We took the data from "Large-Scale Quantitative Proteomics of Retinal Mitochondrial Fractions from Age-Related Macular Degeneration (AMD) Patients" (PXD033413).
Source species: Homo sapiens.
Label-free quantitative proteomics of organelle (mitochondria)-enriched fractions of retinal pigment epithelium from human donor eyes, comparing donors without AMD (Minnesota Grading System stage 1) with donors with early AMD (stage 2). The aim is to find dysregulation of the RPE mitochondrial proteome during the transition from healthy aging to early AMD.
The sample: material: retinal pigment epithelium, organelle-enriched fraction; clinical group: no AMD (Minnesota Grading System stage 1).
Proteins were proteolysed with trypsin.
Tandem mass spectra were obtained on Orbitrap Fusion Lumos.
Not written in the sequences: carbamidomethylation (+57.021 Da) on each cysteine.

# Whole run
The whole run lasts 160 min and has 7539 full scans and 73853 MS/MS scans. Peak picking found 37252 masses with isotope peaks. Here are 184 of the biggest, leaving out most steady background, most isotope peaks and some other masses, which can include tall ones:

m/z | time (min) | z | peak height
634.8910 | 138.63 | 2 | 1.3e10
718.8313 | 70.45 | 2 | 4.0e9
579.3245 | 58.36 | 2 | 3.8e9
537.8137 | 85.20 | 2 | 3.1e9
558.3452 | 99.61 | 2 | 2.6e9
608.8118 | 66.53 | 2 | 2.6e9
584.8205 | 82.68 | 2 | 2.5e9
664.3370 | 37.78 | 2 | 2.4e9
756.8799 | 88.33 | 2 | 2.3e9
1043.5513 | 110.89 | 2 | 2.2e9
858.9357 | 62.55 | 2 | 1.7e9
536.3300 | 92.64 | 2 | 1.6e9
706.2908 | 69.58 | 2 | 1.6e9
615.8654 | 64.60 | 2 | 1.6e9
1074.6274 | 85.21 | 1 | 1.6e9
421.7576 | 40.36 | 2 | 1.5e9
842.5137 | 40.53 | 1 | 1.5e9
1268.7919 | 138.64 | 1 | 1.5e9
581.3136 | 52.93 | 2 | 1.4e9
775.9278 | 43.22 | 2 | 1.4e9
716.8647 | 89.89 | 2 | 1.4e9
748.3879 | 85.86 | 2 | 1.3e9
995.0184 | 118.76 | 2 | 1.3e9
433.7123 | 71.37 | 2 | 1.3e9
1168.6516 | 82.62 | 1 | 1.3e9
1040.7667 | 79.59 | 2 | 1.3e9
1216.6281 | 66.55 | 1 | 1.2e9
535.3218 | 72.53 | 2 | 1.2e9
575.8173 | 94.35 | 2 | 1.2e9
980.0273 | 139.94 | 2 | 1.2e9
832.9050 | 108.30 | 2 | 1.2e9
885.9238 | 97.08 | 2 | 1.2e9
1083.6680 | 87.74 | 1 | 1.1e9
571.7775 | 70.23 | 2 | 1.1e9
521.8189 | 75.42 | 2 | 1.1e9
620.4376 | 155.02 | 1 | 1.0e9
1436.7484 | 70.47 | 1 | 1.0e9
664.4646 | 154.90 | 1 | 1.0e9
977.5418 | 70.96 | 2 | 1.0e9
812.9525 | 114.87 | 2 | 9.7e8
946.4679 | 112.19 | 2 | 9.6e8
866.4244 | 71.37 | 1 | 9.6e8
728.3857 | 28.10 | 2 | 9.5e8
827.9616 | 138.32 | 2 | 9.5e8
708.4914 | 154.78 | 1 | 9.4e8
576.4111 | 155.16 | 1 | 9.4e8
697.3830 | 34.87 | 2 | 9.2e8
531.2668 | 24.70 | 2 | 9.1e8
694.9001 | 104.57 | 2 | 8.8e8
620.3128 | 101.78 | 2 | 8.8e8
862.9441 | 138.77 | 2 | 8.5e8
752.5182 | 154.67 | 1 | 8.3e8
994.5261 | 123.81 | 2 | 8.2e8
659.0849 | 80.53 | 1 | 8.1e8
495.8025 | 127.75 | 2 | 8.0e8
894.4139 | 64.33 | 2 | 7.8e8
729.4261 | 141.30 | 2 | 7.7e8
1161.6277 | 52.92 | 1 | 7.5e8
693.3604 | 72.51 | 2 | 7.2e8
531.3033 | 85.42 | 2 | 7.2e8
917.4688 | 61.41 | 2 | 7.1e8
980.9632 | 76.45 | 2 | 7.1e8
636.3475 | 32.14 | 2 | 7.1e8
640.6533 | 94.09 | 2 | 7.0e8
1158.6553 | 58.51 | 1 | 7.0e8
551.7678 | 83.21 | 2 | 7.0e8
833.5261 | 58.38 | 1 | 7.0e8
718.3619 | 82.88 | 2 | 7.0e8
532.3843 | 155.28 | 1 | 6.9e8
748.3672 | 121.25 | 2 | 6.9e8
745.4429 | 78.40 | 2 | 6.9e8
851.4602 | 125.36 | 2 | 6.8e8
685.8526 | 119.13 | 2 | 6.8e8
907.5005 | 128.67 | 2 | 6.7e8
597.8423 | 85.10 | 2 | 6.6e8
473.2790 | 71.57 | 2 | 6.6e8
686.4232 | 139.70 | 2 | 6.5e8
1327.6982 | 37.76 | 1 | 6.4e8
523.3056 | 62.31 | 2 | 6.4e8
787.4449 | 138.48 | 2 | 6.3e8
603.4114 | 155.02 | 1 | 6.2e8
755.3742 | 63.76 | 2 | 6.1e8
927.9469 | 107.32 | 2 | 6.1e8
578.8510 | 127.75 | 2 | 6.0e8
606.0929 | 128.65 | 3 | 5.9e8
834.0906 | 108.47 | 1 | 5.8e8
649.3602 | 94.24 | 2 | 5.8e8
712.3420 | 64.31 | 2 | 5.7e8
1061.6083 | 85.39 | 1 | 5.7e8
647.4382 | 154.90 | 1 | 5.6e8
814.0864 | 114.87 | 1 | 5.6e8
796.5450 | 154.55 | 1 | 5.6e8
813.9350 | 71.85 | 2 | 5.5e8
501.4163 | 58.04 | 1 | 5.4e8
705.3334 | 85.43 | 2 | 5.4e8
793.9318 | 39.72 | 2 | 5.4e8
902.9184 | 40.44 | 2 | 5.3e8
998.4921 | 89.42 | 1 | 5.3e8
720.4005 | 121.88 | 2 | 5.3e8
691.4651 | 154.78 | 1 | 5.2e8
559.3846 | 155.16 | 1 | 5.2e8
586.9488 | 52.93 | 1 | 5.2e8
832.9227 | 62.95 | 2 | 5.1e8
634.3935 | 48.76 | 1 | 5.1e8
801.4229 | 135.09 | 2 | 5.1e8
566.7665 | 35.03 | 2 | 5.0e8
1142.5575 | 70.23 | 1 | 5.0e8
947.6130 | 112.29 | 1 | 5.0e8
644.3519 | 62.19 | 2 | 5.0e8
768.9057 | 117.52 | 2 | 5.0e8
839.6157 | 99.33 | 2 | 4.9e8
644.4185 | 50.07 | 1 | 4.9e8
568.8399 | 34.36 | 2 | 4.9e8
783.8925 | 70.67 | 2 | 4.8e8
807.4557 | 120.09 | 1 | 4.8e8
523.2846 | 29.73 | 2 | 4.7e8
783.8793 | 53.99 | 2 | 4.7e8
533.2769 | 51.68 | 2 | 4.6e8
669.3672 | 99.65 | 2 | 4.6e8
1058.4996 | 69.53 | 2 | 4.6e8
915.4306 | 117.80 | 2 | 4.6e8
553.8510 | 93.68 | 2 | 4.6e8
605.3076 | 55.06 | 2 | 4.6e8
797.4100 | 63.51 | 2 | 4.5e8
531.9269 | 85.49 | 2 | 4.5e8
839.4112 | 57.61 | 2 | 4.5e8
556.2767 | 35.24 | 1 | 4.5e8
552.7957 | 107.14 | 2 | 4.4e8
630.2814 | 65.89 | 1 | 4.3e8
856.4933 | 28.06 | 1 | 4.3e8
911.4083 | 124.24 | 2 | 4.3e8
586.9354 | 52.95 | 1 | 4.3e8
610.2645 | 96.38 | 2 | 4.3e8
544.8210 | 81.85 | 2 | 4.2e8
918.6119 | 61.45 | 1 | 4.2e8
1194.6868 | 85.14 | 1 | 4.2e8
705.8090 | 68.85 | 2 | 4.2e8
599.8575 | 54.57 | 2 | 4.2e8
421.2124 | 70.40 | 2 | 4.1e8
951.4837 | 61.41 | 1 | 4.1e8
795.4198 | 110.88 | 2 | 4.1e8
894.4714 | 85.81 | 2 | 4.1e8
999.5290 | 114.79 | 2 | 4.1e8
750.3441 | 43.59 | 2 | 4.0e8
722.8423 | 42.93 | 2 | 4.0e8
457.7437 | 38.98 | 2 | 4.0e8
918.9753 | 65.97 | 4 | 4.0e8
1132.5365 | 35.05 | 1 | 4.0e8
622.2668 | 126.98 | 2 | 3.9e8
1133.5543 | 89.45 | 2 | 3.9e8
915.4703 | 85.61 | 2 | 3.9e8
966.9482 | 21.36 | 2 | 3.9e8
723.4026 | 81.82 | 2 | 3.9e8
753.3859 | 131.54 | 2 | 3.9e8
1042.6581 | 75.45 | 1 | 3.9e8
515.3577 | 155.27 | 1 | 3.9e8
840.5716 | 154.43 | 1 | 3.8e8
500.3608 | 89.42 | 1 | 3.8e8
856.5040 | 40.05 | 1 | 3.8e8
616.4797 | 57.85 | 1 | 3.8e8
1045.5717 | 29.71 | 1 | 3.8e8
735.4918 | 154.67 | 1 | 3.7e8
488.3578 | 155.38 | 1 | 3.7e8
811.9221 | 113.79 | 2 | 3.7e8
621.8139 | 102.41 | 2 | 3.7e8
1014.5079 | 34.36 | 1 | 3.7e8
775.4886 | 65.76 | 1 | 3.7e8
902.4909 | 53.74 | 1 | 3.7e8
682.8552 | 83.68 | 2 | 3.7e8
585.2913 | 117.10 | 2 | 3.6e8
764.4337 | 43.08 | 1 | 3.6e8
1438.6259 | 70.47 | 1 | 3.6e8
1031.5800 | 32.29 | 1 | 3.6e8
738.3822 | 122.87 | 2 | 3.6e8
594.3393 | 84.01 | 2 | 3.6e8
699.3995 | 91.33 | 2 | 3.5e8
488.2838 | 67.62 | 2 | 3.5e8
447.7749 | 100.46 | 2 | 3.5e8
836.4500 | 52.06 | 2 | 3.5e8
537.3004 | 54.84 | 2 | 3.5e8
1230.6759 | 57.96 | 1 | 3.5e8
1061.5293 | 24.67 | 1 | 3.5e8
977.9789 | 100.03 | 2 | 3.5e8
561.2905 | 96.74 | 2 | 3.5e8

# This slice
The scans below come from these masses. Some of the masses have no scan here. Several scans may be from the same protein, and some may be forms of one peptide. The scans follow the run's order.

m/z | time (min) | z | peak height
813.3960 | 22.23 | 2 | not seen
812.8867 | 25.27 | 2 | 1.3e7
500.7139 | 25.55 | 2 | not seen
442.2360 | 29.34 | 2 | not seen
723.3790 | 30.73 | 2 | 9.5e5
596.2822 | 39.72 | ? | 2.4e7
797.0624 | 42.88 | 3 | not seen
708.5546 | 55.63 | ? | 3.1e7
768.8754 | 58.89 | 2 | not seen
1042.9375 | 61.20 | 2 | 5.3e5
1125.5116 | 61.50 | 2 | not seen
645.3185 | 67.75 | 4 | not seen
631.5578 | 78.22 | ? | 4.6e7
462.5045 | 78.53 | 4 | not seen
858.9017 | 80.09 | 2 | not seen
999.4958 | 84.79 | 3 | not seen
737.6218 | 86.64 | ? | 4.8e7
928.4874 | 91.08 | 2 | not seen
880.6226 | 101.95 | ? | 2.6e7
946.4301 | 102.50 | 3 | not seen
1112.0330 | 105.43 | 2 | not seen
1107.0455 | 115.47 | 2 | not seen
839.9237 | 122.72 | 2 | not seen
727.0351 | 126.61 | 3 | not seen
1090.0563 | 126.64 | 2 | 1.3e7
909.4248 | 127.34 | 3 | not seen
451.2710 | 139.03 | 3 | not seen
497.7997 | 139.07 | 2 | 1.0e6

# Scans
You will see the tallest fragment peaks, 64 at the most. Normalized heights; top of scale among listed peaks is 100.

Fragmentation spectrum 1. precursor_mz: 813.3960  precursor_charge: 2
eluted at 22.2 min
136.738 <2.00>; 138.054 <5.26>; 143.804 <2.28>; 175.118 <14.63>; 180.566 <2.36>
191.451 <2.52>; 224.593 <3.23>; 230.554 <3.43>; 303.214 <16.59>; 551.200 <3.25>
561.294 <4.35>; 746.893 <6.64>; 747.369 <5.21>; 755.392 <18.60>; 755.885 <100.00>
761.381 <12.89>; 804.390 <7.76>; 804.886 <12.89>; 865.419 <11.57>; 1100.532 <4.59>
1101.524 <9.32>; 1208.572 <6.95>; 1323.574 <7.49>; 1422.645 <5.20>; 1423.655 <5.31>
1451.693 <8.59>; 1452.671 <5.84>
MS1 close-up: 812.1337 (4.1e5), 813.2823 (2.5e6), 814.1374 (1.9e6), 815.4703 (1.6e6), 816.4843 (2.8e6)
Sequences that fit:
* DGPVRPQN(deam)AEEEKR	0.85
* other	0.15
Ion assignments: 755.885 y(13)(2+), 303.214 y(2), 175.118 y(1), 761.381 y(6), 804.886 prec-17(2+), 865.419 b(8), 1101.524 y(9), 1451.693 b(13), 804.390 prec-18(2+), 1323.574 b(12), 746.893 y(13)-18(2+), 747.369 y(13)-17(2+), 561.294 y(4)

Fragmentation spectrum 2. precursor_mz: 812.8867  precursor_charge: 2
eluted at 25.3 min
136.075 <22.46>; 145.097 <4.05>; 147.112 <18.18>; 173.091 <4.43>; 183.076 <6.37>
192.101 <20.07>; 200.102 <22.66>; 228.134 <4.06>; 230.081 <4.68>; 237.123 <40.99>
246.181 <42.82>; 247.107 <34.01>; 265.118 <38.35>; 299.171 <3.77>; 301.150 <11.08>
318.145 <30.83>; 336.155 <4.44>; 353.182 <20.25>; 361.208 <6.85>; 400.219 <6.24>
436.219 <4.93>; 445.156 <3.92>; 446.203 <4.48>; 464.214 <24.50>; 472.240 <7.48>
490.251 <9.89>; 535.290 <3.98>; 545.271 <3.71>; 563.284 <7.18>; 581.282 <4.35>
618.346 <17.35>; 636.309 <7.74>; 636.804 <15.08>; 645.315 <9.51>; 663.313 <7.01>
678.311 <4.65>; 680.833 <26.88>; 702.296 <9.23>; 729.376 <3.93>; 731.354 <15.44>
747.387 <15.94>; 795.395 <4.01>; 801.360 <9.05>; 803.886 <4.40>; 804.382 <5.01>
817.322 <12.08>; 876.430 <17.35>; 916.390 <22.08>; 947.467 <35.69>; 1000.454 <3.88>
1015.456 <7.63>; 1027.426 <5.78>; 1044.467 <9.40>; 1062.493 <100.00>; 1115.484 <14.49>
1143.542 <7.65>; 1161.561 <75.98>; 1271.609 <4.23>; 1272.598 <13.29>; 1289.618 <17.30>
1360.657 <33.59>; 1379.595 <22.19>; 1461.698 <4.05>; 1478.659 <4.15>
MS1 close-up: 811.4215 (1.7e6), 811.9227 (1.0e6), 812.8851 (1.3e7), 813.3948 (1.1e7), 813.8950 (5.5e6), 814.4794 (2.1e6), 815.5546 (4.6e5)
Sequences that fit:
* YTAQVDAEEKEDVK	0.99
Ion assignments: 1062.493 y(9), 1161.561 y(10), 246.181 y(2), 237.123 a(2), 265.118 b(2), 947.467 y(8), 247.107 b(2)-18, 1360.657 y(12), 318.145 b(3)-18, 680.833 y(12)(2+), 464.214 b(4), 200.102 int. AQ, 136.075 imm. Y, 1379.595 b(12), 147.112 y(1), 618.346 y(5), 876.430 y(7), 1289.618 y(11), 747.387 y(6), 731.354 y(13)(2+), 636.804 y(11)-17(2+), 1272.598 y(11)-17, 301.150 int. TAQ, 490.251 y(4), 645.315 y(11)(2+), 636.309 y(11)-18(2+), 1143.542 y(10)-18, 472.240 y(4)-18, 563.284 b(5), 361.208 y(3), 400.219 int. TAQV, 804.382 prec-17(2+), 436.219 a(4), 678.311 b(6), 446.203 b(4)-18, 336.155 b(3), 173.091 int. TA, 803.886 prec-18(2+), 581.282 y(10)(2+), 1271.609 y(11)-18, 1478.659 b(13), 228.134 int. QV, 1461.698 y(13), 145.097 int. TA-28, 535.290 a(5), 729.376 y(6)-18, 445.156 int. DAEE, 299.171 int. AQV, 545.271 b(5)-18

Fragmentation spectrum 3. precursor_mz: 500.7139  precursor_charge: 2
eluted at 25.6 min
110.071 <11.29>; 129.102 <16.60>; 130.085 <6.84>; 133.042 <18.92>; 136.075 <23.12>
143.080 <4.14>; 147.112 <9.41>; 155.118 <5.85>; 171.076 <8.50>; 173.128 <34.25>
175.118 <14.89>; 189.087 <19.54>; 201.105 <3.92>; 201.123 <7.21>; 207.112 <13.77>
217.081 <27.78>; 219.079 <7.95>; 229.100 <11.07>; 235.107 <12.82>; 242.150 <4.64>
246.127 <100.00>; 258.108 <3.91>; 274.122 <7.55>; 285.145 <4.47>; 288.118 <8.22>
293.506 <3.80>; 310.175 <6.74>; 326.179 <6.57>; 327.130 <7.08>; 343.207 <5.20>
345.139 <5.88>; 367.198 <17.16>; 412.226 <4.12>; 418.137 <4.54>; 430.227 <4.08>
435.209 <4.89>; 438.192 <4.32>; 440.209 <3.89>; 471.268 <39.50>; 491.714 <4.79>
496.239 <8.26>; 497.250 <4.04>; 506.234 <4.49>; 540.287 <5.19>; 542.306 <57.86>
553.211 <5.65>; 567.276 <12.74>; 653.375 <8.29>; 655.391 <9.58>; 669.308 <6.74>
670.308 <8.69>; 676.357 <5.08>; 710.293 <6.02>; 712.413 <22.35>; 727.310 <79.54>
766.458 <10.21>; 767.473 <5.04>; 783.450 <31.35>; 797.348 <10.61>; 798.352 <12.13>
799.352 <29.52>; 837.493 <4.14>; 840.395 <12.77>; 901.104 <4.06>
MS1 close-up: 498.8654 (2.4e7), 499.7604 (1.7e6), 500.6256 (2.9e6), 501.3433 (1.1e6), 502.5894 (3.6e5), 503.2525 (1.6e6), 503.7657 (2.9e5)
Sequences that fit:
* CICAEGYK	0.99
Ion assignments: 246.127 a(2), 727.310 y(6), 136.075 imm. Y, 133.042 a(1), 367.198 y(3), 129.102 y(1)-18, 840.395 y(7), 567.276 y(5), 147.112 y(1), 496.239 y(4), 274.122 b(2), 130.085 y(1)-17, 310.175 y(2), 491.714 prec-18(2+), 418.137 int. CAEG, 258.108 int. AEG

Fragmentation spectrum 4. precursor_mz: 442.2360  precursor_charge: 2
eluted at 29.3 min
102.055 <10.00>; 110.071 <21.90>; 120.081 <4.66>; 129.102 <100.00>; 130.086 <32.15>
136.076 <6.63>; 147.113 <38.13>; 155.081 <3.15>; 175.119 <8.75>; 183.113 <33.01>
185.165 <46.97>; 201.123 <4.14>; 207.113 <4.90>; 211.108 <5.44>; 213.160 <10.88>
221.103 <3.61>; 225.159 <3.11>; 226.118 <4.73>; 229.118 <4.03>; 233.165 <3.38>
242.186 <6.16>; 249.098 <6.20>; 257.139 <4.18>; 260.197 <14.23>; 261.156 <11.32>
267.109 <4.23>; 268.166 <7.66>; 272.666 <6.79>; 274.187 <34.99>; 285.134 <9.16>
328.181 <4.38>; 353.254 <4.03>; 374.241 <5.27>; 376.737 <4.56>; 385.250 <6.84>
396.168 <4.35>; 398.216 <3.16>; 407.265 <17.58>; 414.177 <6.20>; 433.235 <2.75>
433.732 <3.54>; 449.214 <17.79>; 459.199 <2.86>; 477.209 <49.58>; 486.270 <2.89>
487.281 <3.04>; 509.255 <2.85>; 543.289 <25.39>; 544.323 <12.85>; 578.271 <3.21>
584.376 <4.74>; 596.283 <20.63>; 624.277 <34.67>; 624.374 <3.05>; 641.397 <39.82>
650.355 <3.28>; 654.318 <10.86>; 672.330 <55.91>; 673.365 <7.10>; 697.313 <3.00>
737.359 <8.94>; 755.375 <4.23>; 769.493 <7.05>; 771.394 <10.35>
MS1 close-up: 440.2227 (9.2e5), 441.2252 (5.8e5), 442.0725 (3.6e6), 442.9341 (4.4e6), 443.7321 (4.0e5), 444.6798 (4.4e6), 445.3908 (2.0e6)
Sequences that fit:
* EVE(-h2o)HFLK	0.70
* E(-h2o)VEHFLK	0.20
The fragments leave the site open.
Ion assignments (top candidate): 129.102 y(1)-18, 477.209 b(4), 147.113 y(1), 624.277 b(5), 130.086 y(1)-17, 110.071 imm. H, 596.283 a(5), 449.214 a(4), 407.265 y(3), 260.197 y(2), 544.323 y(4), 102.055 a(1), 737.359 b(6), 272.666 y(4)(2+), 242.186 y(2)-18, 211.108 b(2)-18, 120.081 imm. F, 328.181 y(5)(2+), 396.168 int. E(-h2o)HF, 201.123 a(2), 229.118 b(2), 398.216 int. HFL, 459.199 b(4)-18, 433.235 prec-18(2+)

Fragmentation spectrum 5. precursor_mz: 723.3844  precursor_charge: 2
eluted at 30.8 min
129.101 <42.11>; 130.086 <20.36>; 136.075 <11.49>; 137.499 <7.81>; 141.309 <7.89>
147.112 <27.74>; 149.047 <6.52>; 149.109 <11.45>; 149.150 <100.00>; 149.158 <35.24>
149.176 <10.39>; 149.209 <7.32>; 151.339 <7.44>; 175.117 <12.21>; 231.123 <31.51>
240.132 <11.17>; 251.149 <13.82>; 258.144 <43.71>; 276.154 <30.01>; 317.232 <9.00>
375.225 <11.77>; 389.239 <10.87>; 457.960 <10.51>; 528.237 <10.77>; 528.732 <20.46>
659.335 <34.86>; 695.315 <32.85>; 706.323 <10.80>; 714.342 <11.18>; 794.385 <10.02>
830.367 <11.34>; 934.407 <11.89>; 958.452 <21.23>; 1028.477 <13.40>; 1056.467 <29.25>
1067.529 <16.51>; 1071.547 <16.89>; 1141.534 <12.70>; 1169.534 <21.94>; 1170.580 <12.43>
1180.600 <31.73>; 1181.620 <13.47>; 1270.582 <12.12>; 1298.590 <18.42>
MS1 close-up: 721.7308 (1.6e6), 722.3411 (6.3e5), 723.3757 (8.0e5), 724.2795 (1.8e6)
Sequences that fit:
* KHLEDTAYLVEK	0.99
Ion assignments: 258.144 y(2)-18, 129.101 y(1)-18, 659.335 y(11)(2+), 1180.600 y(10), 276.154 y(2), 147.112 y(1), 958.452 b(8), 130.086 y(1)-17, 1071.547 b(9), 1067.529 y(9), 375.225 y(3), 136.075 imm. Y

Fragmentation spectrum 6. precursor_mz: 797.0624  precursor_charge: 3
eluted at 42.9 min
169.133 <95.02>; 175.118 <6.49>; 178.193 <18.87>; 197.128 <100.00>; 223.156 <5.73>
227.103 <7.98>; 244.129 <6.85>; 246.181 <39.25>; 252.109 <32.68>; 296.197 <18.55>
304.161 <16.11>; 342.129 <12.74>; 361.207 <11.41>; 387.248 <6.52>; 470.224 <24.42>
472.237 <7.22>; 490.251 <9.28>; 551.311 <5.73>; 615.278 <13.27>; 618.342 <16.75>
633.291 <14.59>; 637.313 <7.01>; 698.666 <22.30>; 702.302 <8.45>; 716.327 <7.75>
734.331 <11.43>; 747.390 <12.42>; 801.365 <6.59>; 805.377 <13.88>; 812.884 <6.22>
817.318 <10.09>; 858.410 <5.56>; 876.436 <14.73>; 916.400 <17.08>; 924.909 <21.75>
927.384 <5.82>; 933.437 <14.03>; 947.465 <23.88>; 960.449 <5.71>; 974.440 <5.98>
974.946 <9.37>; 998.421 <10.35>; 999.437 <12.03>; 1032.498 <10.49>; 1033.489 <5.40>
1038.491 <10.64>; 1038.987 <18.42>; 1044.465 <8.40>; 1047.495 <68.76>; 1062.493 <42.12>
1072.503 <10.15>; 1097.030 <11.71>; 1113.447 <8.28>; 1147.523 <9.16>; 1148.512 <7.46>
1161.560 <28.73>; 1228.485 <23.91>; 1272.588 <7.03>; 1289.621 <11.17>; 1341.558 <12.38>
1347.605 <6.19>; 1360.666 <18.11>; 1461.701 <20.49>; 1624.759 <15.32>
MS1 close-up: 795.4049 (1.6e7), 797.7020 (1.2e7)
Against scan 2, this peptide measures about 764.41 Da heavier. Shared peaks include that scan's y(6), y(7), y(8), y(9), y(10), y(11), y(12) and y(13).
Sequences that fit:
* VPVPEDKYTAQVDAEEKEDVK	0.99
Ion assignments: 197.128 b(2), 169.133 a(2), 1047.495 y(18)(2+), 1062.493 y(9), 246.181 y(2), 1161.560 y(10), 470.224 int. PEDK, 947.465 y(8), 698.666 y(18)(3+), 1461.701 y(13), 296.197 b(3), 1038.987 y(18)-17(2+), 1360.666 y(12), 618.342 y(5), 1624.759 y(14), 876.436 y(7), 633.291 int. PEDKY, 342.129 int. PED, 747.390 y(6), 1097.030 y(19)(2+), 734.331 int. PEDKYT, 361.207 y(3), 1289.621 y(11), 1038.491 y(18)-18(2+), 1072.503 b(19)(2+), 490.251 y(4), 227.103 int. PE, 472.237 y(4)-18, 1272.588 y(11)-17, 637.313 b(6), 244.129 int. DK, 812.884 y(14)(2+), 858.410 y(7)-18

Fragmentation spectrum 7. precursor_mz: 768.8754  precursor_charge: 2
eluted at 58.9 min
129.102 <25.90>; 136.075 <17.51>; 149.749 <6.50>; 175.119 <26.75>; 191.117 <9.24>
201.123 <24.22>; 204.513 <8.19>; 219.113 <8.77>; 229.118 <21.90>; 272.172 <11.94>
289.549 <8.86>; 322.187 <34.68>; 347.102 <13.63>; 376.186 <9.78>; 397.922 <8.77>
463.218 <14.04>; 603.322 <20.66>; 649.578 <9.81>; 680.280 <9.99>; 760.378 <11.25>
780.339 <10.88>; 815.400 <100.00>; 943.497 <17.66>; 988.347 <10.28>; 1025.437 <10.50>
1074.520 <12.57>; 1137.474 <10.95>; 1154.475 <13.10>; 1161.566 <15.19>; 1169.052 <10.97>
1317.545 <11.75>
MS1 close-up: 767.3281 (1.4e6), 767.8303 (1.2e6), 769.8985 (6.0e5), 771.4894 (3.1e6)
Sequences that fit:
* DLFSMKPDQSNVR	0.99
Ion assignments: 815.400 y(7), 175.119 y(1), 201.123 a(2), 229.118 b(2), 603.322 y(5), 943.497 y(8), 1161.566 y(10), 463.218 b(4), 376.186 b(3)

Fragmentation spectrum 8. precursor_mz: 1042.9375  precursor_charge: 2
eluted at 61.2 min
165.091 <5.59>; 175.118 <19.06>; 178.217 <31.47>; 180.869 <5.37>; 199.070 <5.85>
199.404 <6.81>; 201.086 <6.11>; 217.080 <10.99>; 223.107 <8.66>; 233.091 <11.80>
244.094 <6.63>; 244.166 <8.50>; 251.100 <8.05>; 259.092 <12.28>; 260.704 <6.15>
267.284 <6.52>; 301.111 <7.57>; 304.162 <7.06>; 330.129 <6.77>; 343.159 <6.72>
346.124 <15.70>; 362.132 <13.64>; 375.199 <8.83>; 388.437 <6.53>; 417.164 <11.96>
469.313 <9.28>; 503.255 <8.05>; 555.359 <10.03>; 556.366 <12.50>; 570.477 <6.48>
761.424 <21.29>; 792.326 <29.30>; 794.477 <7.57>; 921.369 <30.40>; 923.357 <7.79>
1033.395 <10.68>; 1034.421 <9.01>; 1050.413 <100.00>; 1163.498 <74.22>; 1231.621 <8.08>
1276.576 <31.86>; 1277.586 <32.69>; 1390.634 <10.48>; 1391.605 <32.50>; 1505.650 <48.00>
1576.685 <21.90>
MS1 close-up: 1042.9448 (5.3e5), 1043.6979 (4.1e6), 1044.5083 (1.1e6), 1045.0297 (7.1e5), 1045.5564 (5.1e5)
Sequences that fit:
* YSEEANN(deam)LIEECEQAER	0.80
* YSEEAN(deam)NLIEECEQAER	0.20
The fragments leave the site open.
Ion assignments (top candidate): 1050.413 y(8), 1163.498 y(9), 1505.650 y(12), 1277.586 y(10) M+1, 1391.605 y(11), 1276.576 y(10), 921.369 y(7), 792.326 y(6), 1576.685 y(13), 175.118 y(1), 346.124 int. SEE, 362.132 b(3)-18, 259.092 int. EE, 233.091 b(2)-18, 217.080 int. SE, 1033.395 y(8)-17, 1034.421 prec-17(2+), 375.199 y(3), 223.107 a(2), 251.100 b(2), 503.255 y(4), 301.111 int. ANN(deam), 304.162 y(2), 330.129 int. EEA, 343.159 int. NN(deam)L, 201.086 int. EA, 199.070 int. SE-18

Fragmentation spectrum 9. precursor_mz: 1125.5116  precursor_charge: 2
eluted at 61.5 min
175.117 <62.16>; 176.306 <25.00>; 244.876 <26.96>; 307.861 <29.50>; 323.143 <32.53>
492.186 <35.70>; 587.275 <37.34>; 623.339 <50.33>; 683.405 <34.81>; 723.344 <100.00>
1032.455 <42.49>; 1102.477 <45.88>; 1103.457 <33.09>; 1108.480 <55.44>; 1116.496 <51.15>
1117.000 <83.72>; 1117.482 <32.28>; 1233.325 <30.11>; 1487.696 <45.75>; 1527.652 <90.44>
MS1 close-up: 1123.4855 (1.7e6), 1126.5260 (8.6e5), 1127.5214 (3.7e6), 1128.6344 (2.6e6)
Sequences that fit:
* VSREDFEWVYTDQPHADR	0.90
Ion assignments: 723.344 y(6), 1527.652 b(12), 1117.000 prec-17(2+), 175.117 y(1), 1116.496 prec-18(2+), 1102.477 y(9), 1032.455 y(16)(2+), 587.275 b(5)

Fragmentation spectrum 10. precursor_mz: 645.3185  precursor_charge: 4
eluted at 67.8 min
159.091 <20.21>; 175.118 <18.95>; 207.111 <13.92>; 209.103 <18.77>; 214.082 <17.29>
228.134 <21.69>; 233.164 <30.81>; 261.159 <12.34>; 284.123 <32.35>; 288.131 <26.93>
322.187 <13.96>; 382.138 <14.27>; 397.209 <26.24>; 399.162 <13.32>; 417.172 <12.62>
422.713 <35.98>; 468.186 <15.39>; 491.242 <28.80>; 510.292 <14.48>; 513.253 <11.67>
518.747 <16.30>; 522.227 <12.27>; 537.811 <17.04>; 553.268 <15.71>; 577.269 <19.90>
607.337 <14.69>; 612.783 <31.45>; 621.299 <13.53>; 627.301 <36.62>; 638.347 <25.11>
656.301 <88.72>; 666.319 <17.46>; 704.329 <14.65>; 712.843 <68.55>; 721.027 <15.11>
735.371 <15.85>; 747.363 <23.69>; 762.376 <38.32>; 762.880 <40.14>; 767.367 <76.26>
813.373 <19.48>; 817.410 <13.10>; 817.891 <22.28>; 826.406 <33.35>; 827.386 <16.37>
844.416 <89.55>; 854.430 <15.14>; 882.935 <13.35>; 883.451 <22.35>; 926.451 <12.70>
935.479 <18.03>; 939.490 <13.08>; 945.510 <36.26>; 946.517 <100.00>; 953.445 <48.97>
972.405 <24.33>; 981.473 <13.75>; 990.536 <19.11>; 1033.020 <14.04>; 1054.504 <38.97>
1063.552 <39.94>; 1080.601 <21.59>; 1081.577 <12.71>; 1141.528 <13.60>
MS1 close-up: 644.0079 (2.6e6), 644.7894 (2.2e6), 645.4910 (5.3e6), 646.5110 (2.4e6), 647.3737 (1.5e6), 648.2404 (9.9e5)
Sequences that fit:
* GSSGQPADLLQVLSAGDHPPHNHSR via the M+1 peak	0.99
Ion assignments: 844.416 y(7), 656.301 y(12)(2+), 712.843 y(13)(2+), 762.880 y(14)(2+) M+1, 1054.504 b(11), 762.376 y(14)(2+), 422.713 y(7)(2+), 826.406 y(15)(2+), 284.123 int. PAD, 612.783 y(11)(2+), 491.242 y(8)(2+), 397.209 int. PADL, 638.347 int. PADLLQ, 747.363 y(6), 817.891 y(15)-17(2+), 228.134 int. QV, 577.269 y(10)(2+), 813.373 b(9), 175.118 y(1), 214.082 b(3)-18, 827.386 y(7)-17, 721.027 y(20)(3+), 704.329 y(13)-17(2+), 510.292 int. PADLL, 1033.020 b(21)(2+), 981.473 y(8), 882.935 y(16)(2+), 399.162 b(5)-18, 817.410 y(15)-18(2+), 939.490 y(17)(2+), 926.451 b(10), 417.172 b(5), 513.253 y(4)

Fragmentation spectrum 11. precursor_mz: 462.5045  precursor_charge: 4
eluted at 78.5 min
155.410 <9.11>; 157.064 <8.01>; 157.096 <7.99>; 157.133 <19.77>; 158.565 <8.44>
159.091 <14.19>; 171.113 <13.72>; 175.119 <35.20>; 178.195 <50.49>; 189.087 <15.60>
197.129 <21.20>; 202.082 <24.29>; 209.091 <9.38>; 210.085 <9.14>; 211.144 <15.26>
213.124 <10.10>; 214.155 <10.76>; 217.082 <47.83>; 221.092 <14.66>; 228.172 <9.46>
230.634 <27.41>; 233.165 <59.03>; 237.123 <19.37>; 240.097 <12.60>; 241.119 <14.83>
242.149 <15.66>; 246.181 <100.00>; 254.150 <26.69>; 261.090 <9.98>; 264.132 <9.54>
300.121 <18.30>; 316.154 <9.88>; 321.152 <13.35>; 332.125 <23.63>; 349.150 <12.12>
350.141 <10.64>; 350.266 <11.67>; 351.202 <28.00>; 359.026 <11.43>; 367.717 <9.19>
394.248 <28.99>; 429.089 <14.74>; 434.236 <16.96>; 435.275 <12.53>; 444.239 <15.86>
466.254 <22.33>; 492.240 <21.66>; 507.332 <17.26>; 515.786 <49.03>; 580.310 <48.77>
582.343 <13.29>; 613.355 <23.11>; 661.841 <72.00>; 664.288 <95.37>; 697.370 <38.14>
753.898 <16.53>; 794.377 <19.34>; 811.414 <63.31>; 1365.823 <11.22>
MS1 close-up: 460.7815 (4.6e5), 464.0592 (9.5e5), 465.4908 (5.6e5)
Sequences that fit:
* QLVAIYEVLKDDERR	0.99
Ion assignments: 661.841 y(10)(2+), 515.786 y(8)(2+), 580.310 y(9)(2+), 175.119 y(1), 394.248 b(4)-18, 230.634 y(3)(2+), 466.254 y(7)(2+), 507.332 b(5)-18, 753.898 y(12)(2+), 242.149 b(2), 214.155 a(2)

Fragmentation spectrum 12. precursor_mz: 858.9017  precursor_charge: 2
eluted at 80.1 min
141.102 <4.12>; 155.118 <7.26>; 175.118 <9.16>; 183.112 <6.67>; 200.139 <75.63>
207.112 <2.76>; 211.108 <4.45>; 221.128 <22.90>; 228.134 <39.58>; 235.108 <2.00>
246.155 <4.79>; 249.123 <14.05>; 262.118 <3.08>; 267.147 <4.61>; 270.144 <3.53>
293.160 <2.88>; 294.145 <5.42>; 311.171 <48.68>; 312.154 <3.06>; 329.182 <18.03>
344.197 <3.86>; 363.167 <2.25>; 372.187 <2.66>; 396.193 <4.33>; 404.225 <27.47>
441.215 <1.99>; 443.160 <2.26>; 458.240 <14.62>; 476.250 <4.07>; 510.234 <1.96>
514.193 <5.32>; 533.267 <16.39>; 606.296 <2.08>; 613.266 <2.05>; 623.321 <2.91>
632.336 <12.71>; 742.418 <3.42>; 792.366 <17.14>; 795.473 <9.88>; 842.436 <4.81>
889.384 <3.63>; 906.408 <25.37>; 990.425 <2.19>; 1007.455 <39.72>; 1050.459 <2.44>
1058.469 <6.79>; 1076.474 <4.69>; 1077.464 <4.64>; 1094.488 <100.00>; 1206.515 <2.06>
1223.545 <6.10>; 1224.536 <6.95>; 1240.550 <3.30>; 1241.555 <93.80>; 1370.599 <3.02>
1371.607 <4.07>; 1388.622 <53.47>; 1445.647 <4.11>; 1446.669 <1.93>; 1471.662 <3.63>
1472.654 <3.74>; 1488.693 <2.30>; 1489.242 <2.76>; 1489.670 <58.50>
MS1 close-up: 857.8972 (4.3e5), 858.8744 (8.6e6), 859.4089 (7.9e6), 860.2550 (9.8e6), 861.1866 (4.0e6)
Sequences that fit:
* NITFFSTNCVEGTAR	0.99
Ion assignments: 1094.488 y(10), 1241.555 y(11), 200.139 a(2), 1489.670 y(13), 1388.622 y(12), 311.171 b(3)-18, 1007.455 y(9), 228.134 b(2), 404.225 y(4), 906.408 y(8), 221.128 int. TF-28, 329.182 b(3), 792.366 y(7), 533.267 y(5), 458.240 b(4)-18, 249.123 int. TF, 632.336 y(6), 175.118 y(1), 1224.536 y(11)-17, 1223.545 y(11)-18, 246.155 y(2), 1076.474 y(10)-18, 1077.464 y(10)-17, 211.108 b(2)-17, 396.193 int. TFF, 476.250 b(4), 1371.607 y(12)-17, 1472.654 y(13)-17, 889.384 y(8)-17, 312.154 b(3)-17, 1370.599 b(12), 623.321 b(5), 207.112 int. FS-28, 990.425 y(9)-17, 606.296 b(5)-17, 235.108 int. FS

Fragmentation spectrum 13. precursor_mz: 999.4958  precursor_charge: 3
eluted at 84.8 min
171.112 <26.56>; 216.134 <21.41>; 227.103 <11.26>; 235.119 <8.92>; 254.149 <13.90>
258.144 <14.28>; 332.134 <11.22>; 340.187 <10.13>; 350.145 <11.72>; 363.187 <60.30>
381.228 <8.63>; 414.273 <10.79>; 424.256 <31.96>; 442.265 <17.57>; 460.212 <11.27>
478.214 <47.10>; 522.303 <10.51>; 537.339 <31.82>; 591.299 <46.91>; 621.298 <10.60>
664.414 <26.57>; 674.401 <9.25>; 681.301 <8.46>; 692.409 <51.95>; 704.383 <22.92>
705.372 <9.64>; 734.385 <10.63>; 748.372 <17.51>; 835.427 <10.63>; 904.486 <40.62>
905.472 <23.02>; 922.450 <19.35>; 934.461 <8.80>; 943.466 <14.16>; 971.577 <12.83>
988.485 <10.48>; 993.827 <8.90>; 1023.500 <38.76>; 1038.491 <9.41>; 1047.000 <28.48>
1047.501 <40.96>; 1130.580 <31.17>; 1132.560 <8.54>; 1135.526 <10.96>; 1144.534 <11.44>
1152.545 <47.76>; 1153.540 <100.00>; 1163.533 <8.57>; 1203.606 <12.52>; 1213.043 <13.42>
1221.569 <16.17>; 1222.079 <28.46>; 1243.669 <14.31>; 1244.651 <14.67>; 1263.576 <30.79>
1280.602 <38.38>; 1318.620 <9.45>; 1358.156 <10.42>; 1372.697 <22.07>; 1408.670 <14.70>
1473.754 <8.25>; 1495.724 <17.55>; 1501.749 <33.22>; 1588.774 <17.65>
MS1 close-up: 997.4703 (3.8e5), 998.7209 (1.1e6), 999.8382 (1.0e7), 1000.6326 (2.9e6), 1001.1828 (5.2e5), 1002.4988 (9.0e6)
Sequences that fit:
* AVLGTIHPDPEIEESKQETSMILDSEK	0.99
Ion assignments: 363.187 y(3), 692.409 b(7), 1152.545 y(10), 478.214 y(4), 591.299 y(5), 1047.501 y(18)(2+) M+1, 904.486 b(9), 1023.500 y(9), 1280.602 y(11), 1501.749 b(14), 424.256 b(5)-18, 537.339 b(6)-18, 1130.580 b(11), 1263.576 y(11)-17, 1047.000 y(18)(2+), 1222.079 y(21)(2+) M+1, 664.414 a(7), 171.112 b(2), 704.383 y(6), 1372.697 b(13), 216.134 int. SK, 922.450 y(8), 1588.774 b(15), 442.265 b(5), 1495.724 y(13), 748.372 y(13)(2+), 1221.569 y(21)(2+), 1243.669 b(12), 258.144 y(2)-18, 1213.043 y(21)-17(2+), 1203.606 b(22)(2+), 350.145 int. HPD, 1144.534 y(20)-17(2+), 227.103 int. PE, 1135.526 y(10)-17, 414.273 a(5), 835.427 y(7), 340.187 int. PEI, 1038.491 y(18)-17(2+), 674.401 b(7)-18, 235.119 int. HP, 993.827 prec-17(3+), 1473.754 a(14)

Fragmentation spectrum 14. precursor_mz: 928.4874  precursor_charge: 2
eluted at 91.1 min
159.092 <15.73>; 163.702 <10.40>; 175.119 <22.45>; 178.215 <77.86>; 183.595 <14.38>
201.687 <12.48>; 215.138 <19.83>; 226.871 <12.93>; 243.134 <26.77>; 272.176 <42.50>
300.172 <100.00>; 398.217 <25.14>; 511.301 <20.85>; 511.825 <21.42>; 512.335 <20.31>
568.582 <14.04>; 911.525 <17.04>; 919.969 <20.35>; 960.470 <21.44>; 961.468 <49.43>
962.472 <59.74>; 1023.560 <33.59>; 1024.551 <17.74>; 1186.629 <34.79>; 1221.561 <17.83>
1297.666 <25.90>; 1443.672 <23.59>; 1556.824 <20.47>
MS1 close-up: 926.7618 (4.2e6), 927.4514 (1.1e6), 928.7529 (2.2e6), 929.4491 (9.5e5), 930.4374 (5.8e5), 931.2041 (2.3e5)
Sequences that fit:
* LWIEQYGNVEIINHK	0.90
Ion assignments: 300.172 b(2), 272.176 a(2), 1186.629 y(10), 1023.560 y(9), 243.134 int. IE, 1297.666 y(11)-17, 398.217 y(3), 511.301 y(4), 1556.824 y(13), 215.138 int. IE-28, 159.092 imm. W

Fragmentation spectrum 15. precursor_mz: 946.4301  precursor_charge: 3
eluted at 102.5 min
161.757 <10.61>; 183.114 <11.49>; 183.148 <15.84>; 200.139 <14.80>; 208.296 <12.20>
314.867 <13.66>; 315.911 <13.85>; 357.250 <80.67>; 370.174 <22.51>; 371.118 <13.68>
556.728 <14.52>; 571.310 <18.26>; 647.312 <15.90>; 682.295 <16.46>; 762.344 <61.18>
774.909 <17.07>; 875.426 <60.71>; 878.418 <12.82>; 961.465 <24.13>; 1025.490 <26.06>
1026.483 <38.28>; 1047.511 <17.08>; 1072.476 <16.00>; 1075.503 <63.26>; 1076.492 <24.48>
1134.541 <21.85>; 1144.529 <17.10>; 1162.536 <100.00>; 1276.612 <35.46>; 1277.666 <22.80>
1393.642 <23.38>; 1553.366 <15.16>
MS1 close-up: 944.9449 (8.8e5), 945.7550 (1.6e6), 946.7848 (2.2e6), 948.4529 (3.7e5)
Sequences that fit:
* RDDFLDLAESPNASDTECSDEIPLK	0.90
Ion assignments: 1162.536 b(10), 357.250 y(3), 1075.503 b(9), 762.344 b(6), 875.426 b(7), 961.465 y(8), 370.174 int. SPNA, 1134.541 a(10), 1144.529 b(10)-18, 1047.511 a(9), 647.312 b(5)

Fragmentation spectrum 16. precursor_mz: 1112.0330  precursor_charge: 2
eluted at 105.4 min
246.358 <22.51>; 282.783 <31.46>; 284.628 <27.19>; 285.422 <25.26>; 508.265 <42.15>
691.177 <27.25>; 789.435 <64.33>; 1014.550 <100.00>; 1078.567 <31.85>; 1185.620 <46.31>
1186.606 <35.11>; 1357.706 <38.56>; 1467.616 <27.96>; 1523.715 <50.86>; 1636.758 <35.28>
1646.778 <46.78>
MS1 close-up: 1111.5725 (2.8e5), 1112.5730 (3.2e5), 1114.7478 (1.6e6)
Sequences that fit:
* TVTFQCEATGNPQPAIFWR	0.90
Ion assignments: 1014.550 y(8), 789.435 y(6), 1646.778 y(14), 1185.620 y(10), 508.265 y(3), 1357.706 y(12)

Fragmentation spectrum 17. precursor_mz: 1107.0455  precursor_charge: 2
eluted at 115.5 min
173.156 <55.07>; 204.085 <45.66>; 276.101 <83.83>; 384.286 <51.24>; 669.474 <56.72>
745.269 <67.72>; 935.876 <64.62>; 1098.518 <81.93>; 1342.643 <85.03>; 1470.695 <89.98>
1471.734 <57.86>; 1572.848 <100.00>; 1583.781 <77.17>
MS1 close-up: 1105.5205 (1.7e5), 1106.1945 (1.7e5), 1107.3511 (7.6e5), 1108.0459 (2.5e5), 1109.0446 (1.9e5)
Sequences that fit:
* QM(ox)SPGIIQQLLSCSCHLPK	0.60
* other	0.40
Ion assignments: 1470.695 y(12), 1342.643 y(11), 276.101 b(2), 1098.518 prec-17(2+), 1583.781 y(13)

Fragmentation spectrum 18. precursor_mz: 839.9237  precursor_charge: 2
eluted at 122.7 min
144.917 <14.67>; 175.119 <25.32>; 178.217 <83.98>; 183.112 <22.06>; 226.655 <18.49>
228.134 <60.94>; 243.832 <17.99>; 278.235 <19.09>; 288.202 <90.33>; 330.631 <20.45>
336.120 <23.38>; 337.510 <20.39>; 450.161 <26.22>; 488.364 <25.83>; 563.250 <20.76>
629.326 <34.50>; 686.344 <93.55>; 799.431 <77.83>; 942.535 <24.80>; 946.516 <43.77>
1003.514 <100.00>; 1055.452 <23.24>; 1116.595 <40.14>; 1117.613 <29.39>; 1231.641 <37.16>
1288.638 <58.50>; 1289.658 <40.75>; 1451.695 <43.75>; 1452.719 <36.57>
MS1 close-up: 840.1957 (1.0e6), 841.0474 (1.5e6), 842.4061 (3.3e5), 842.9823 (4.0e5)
Sequences that fit:
* INYGDLGFLGPEDLR	0.99
Ion assignments: 1003.514 y(9), 686.344 y(6), 288.202 y(2), 799.431 y(7), 228.134 b(2), 1288.638 y(12), 946.516 y(8), 1451.695 y(13), 1116.595 y(10), 1231.641 y(11), 629.326 y(5), 450.161 int. NYGD, 175.119 y(1), 336.120 int. YGD, 563.250 b(5)

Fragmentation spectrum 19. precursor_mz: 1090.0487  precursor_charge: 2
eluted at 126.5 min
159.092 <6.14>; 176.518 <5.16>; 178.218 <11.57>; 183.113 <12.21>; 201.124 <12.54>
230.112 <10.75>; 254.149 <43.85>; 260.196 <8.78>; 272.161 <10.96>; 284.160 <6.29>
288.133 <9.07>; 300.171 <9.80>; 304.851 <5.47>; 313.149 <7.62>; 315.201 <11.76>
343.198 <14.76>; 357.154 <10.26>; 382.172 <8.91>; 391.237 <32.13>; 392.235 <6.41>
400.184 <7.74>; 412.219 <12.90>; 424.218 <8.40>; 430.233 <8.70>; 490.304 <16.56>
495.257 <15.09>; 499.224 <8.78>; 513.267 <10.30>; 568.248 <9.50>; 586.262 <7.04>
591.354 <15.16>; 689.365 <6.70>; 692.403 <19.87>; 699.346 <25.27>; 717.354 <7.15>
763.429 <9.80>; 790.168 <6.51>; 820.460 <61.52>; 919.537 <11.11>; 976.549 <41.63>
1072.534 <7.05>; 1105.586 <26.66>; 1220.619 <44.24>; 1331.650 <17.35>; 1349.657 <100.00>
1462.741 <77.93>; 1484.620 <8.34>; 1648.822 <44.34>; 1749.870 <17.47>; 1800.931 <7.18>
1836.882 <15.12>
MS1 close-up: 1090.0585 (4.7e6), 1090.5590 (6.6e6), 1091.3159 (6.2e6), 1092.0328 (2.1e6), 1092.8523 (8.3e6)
Sequences that fit:
* LSAASTWLEDEGVGATTVMLK	0.99
Ion assignments: 1349.657 y(13), 1462.741 y(14), 820.460 y(8), 1648.822 y(15), 1220.619 y(12), 254.149 b(3)-18, 976.549 y(10), 391.237 y(3), 1105.586 y(11), 699.346 b(7)-18, 692.403 y(6), 1749.870 y(16), 1331.650 y(13)-18, 490.304 y(4), 591.354 y(5), 1836.882 y(17), 343.198 b(4), 412.219 b(5)-18, 201.124 b(2), 183.113 b(2)-18, 315.201 a(4), 919.537 y(9), 272.161 b(3), 230.112 int. SAA, 513.267 b(6)-18, 300.171 int. WL, 763.429 y(7), 288.133 int. TW, 260.196 y(2), 430.233 b(5), 717.354 b(7), 689.365 a(7), 159.092 imm. W

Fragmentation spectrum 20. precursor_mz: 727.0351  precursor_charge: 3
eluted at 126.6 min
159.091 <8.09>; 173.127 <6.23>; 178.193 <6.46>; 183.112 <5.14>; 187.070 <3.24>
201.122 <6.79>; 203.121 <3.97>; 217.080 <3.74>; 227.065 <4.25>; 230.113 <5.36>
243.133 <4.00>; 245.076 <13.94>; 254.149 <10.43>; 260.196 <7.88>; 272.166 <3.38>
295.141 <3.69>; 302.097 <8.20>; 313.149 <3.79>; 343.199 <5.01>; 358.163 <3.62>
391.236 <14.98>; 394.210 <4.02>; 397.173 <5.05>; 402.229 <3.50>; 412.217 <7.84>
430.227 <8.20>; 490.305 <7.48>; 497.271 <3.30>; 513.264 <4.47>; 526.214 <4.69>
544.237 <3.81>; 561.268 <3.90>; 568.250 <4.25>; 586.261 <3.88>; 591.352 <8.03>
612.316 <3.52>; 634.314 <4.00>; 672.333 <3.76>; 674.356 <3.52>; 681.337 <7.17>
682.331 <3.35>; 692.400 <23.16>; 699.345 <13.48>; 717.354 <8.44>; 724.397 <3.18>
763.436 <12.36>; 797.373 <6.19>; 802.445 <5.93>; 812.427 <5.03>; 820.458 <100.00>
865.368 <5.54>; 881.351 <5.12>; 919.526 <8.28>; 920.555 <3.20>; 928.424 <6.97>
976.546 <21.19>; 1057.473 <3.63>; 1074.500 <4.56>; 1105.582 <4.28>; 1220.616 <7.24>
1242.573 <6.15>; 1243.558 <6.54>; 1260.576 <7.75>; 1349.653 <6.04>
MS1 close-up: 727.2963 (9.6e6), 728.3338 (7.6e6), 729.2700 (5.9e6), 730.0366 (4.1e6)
Same neutral mass as scan 19, at another charge and at about the same time. The peaks in common include that scan's y(6), y(7), y(8), y(9), y(10), y(11), y(12) and y(13).
Sequences that fit:
* LSAASTWLEDEGVGATTVMLK	0.99
Ion assignments: 820.458 y(8), 692.400 y(6), 976.546 y(10), 391.236 y(3), 245.076 int. ED, 699.345 b(7)-18, 763.436 y(7), 254.149 b(3)-18, 717.354 b(7), 919.526 y(9), 302.097 int. DEG, 430.227 b(5), 159.091 imm. W, 591.352 y(5), 260.196 y(2), 412.217 b(5)-18, 1260.576 b(12), 490.305 y(4), 1220.616 y(12), 201.122 b(2), 173.127 a(2), 1349.653 y(13), 802.445 y(8)-18, 230.113 int. SAA, 183.112 b(2)-18, 812.427 b(8)-18, 343.199 b(4), 1074.500 b(10), 513.264 b(6)-18, 1105.582 y(11), 227.065 int. ED-18, 243.133 int. LE, 544.237 int. WLED, 217.080 int. ED-28, 358.163 int. LED, 187.070 int. EG

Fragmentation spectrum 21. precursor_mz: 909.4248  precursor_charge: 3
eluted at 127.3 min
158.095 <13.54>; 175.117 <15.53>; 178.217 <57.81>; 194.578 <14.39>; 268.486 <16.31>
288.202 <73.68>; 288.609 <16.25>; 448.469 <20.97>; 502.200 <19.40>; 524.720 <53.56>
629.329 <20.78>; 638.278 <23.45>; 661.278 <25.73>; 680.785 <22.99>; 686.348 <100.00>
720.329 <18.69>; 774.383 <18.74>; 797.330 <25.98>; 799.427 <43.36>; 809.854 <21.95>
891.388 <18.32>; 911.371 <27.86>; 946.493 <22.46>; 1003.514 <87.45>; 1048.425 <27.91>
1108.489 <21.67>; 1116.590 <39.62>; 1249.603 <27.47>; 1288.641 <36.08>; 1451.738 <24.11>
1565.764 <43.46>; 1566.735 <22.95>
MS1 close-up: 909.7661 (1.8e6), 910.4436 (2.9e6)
Against scan 18, the neutral mass is about 1047.42 Da heavier. Recurring here: that scan's y(1), y(2), y(5), y(6), y(7), y(9), y(10) and y(12).
Sequences that fit:
* YSHDFNFHINYGDLGFLGPEDLR	0.99
Ion assignments: 686.348 y(6), 1003.514 y(9), 288.202 y(2), 524.720 b(8)(2+), 1565.764 y(14), 799.427 y(7), 1116.590 y(10), 1288.641 y(12), 1048.425 b(8), 911.371 b(7), 797.330 b(13)-17(2+), 1451.738 y(13), 638.278 b(10)(2+), 946.493 y(8), 629.329 y(5), 774.383 y(14)-18(2+), 175.117 y(1), 158.095 y(1)-17

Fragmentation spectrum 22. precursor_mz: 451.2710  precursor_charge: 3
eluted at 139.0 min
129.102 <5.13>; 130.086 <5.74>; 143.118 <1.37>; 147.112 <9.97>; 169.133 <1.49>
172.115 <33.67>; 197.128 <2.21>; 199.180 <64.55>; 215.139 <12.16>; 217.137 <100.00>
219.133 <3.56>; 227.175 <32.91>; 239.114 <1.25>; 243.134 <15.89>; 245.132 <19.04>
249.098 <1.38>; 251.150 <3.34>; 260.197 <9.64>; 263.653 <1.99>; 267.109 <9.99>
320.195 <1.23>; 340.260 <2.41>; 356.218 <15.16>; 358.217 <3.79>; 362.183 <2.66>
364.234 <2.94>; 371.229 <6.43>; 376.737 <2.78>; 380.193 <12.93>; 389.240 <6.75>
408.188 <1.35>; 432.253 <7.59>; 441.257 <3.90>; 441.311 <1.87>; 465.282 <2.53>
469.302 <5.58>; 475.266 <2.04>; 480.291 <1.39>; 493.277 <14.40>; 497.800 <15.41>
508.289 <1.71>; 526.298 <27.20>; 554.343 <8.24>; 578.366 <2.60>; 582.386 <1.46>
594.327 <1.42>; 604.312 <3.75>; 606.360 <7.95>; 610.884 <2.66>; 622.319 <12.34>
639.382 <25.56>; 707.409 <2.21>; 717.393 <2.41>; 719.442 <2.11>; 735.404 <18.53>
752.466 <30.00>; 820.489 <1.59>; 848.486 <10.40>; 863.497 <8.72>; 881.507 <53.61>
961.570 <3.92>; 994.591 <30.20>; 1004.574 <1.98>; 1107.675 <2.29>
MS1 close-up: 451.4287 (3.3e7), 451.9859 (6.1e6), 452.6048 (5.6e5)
Sequences that fit:
* MLLLEILHEIK	0.99
Ion assignments: 217.137 a(2), 199.180 int. LL-28, 881.507 y(7), 227.175 int. LL, 994.591 y(8), 752.466 y(6), 526.298 y(4), 639.382 y(5), 245.132 b(2), 243.134 int. LE, 497.800 y(8)(2+), 356.218 int. LLE, 493.277 int. EILH, 380.193 int. LHE, 215.139 int. LE-28, 267.109 int. HE, 147.112 y(1), 260.197 y(2), 863.497 y(7)-18, 554.343 y(9)(2+), 432.253 y(7)-18(2+), 389.240 y(3), 371.229 y(3)-18, 130.086 y(1)-17, 469.302 int. LLLE, 129.102 y(1)-18, 441.257 y(7)(2+), 358.217 b(3), 251.150 int. LH, 364.234 int. ILH, 376.737 y(6)(2+), 362.183 int. LHE-18, 610.884 y(10)(2+), 340.260 int. LLL, 1107.675 y(9), 263.653 y(4)(2+), 508.289 y(4)-18, 249.098 int. HE-18, 239.114 int. HE-28, 320.195 y(5)(2+)

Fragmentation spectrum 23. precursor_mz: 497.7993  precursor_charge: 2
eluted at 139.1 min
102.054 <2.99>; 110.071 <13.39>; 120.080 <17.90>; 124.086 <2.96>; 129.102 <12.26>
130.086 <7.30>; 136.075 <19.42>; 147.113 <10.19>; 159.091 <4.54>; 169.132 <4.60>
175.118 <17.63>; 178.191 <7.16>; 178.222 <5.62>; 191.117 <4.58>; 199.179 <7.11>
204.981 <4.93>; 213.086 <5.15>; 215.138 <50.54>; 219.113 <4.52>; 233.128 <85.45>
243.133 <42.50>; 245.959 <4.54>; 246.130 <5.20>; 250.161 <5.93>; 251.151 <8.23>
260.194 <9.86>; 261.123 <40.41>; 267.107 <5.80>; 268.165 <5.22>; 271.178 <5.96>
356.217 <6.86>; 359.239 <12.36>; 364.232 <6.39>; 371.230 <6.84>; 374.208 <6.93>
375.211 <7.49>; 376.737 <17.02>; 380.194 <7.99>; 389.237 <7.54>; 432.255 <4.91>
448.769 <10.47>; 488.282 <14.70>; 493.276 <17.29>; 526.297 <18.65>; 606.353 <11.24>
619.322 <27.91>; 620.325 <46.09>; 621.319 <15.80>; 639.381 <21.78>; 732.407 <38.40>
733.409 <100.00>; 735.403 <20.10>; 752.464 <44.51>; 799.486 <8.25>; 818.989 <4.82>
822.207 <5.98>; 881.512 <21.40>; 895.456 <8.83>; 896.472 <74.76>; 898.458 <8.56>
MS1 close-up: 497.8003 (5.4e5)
Against scan 22, this peptide measures about 357.21 Da lighter. Shared peaks include that scan's y(1), y(2), y(3), y(4), y(5), y(6), y(6)(2+) and y(7).
Sequences that fit:
* LEILHEIK	0.99
Ion assignments: 215.138 a(2), 752.464 y(6), 243.133 b(2), 639.381 y(5), 881.512 y(7), 735.403 b(6), 526.297 y(4), 493.276 int. EILH, 376.737 y(6)(2+), 110.071 imm. H, 129.102 y(1)-18, 606.353 b(5), 147.113 y(1), 260.194 y(2), 380.194 int. LHE, 389.237 y(3), 130.086 y(1)-17, 356.217 b(3), 371.230 y(3)-18, 364.232 int. ILH, 432.255 y(7)-18(2+), 102.054 imm. E

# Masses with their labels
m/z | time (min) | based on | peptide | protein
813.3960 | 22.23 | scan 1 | DGPVRPQN(deam)AEEEKR | SLC39A7
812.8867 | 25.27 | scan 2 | YTAQVDAEEKEDVK | ATP5PD
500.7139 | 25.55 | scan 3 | CICAEGYK | CRELD1
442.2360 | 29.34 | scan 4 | EVE(-h2o)HFLK (site uncertain) | SLC16A3 (or a close relative)
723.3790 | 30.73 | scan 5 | KHLEDTAYLVEK | CLUL1
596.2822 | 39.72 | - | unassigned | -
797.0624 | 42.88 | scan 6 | VPVPEDKYTAQVDAEEKEDVK | ATP5PD
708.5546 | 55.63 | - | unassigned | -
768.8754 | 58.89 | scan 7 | DLFSMKPDQSNVR | SLC12A7
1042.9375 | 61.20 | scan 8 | YSEEANN(deam)LIEECEQAER (site uncertain) | ERO1A
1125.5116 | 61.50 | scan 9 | VSREDFEWVYTDQPHADR | DEGS1
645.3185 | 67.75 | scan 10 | GSSGQPADLLQVLSAGDHPPHNHSR via the M+1 peak | SLC39A12
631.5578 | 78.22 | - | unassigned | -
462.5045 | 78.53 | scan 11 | QLVAIYEVLKDDERR | DNAJC1
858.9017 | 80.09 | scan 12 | NITFFSTNCVEGTAR | ATP1A3
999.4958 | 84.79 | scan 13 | AVLGTIHPDPEIEESKQETSMILDSEK | MIA3
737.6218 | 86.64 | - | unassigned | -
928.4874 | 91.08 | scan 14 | LWIEQYGNVEIINHK | OSBPL1A
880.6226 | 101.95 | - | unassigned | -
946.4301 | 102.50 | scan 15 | RDDFLDLAESPNASDTECSDEIPLK | GRAMD4
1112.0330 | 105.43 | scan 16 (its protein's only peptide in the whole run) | TVTFQCEATGNPQPAIFWR | ROBO1 (rests on one peptide)
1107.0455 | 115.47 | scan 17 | QM(ox)SPGIIQQLLSCSCHLPK (uncertain) | SLC39A12, if the peptide is right
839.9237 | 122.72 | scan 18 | INYGDLGFLGPEDLR | HYOU1
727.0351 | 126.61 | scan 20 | LSAASTWLEDEGVGATTVMLK | HYOU1
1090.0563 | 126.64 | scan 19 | LSAASTWLEDEGVGATTVMLK | HYOU1
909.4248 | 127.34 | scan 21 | YSHDFNFHINYGDLGFLGPEDLR | HYOU1
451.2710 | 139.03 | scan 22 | MLLLEILHEIK | ERO1A
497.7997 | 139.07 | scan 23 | LEILHEIK | ERO1A

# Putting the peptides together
- Scans 2 and 6: 2 peptides of ATP synthase peripheral stalk subunit d, mitochondrial (ATP5PD, O75947). These scans cover residues 79-99 of its 161 residues.
- Scans 8, 22 and 23: 3 peptides of ERO1-like protein alpha (ERO1A, Q96HE7). These scans cover residues 120-136 and 342-352 of its 468 residues.
- Scans 18, 19, 20 and 21: 3 peptides of Hypoxia up-regulated protein 1 (HYOU1, Q9Y4L1). These scans cover residues 487-509 and 775-795 of its 999 residues.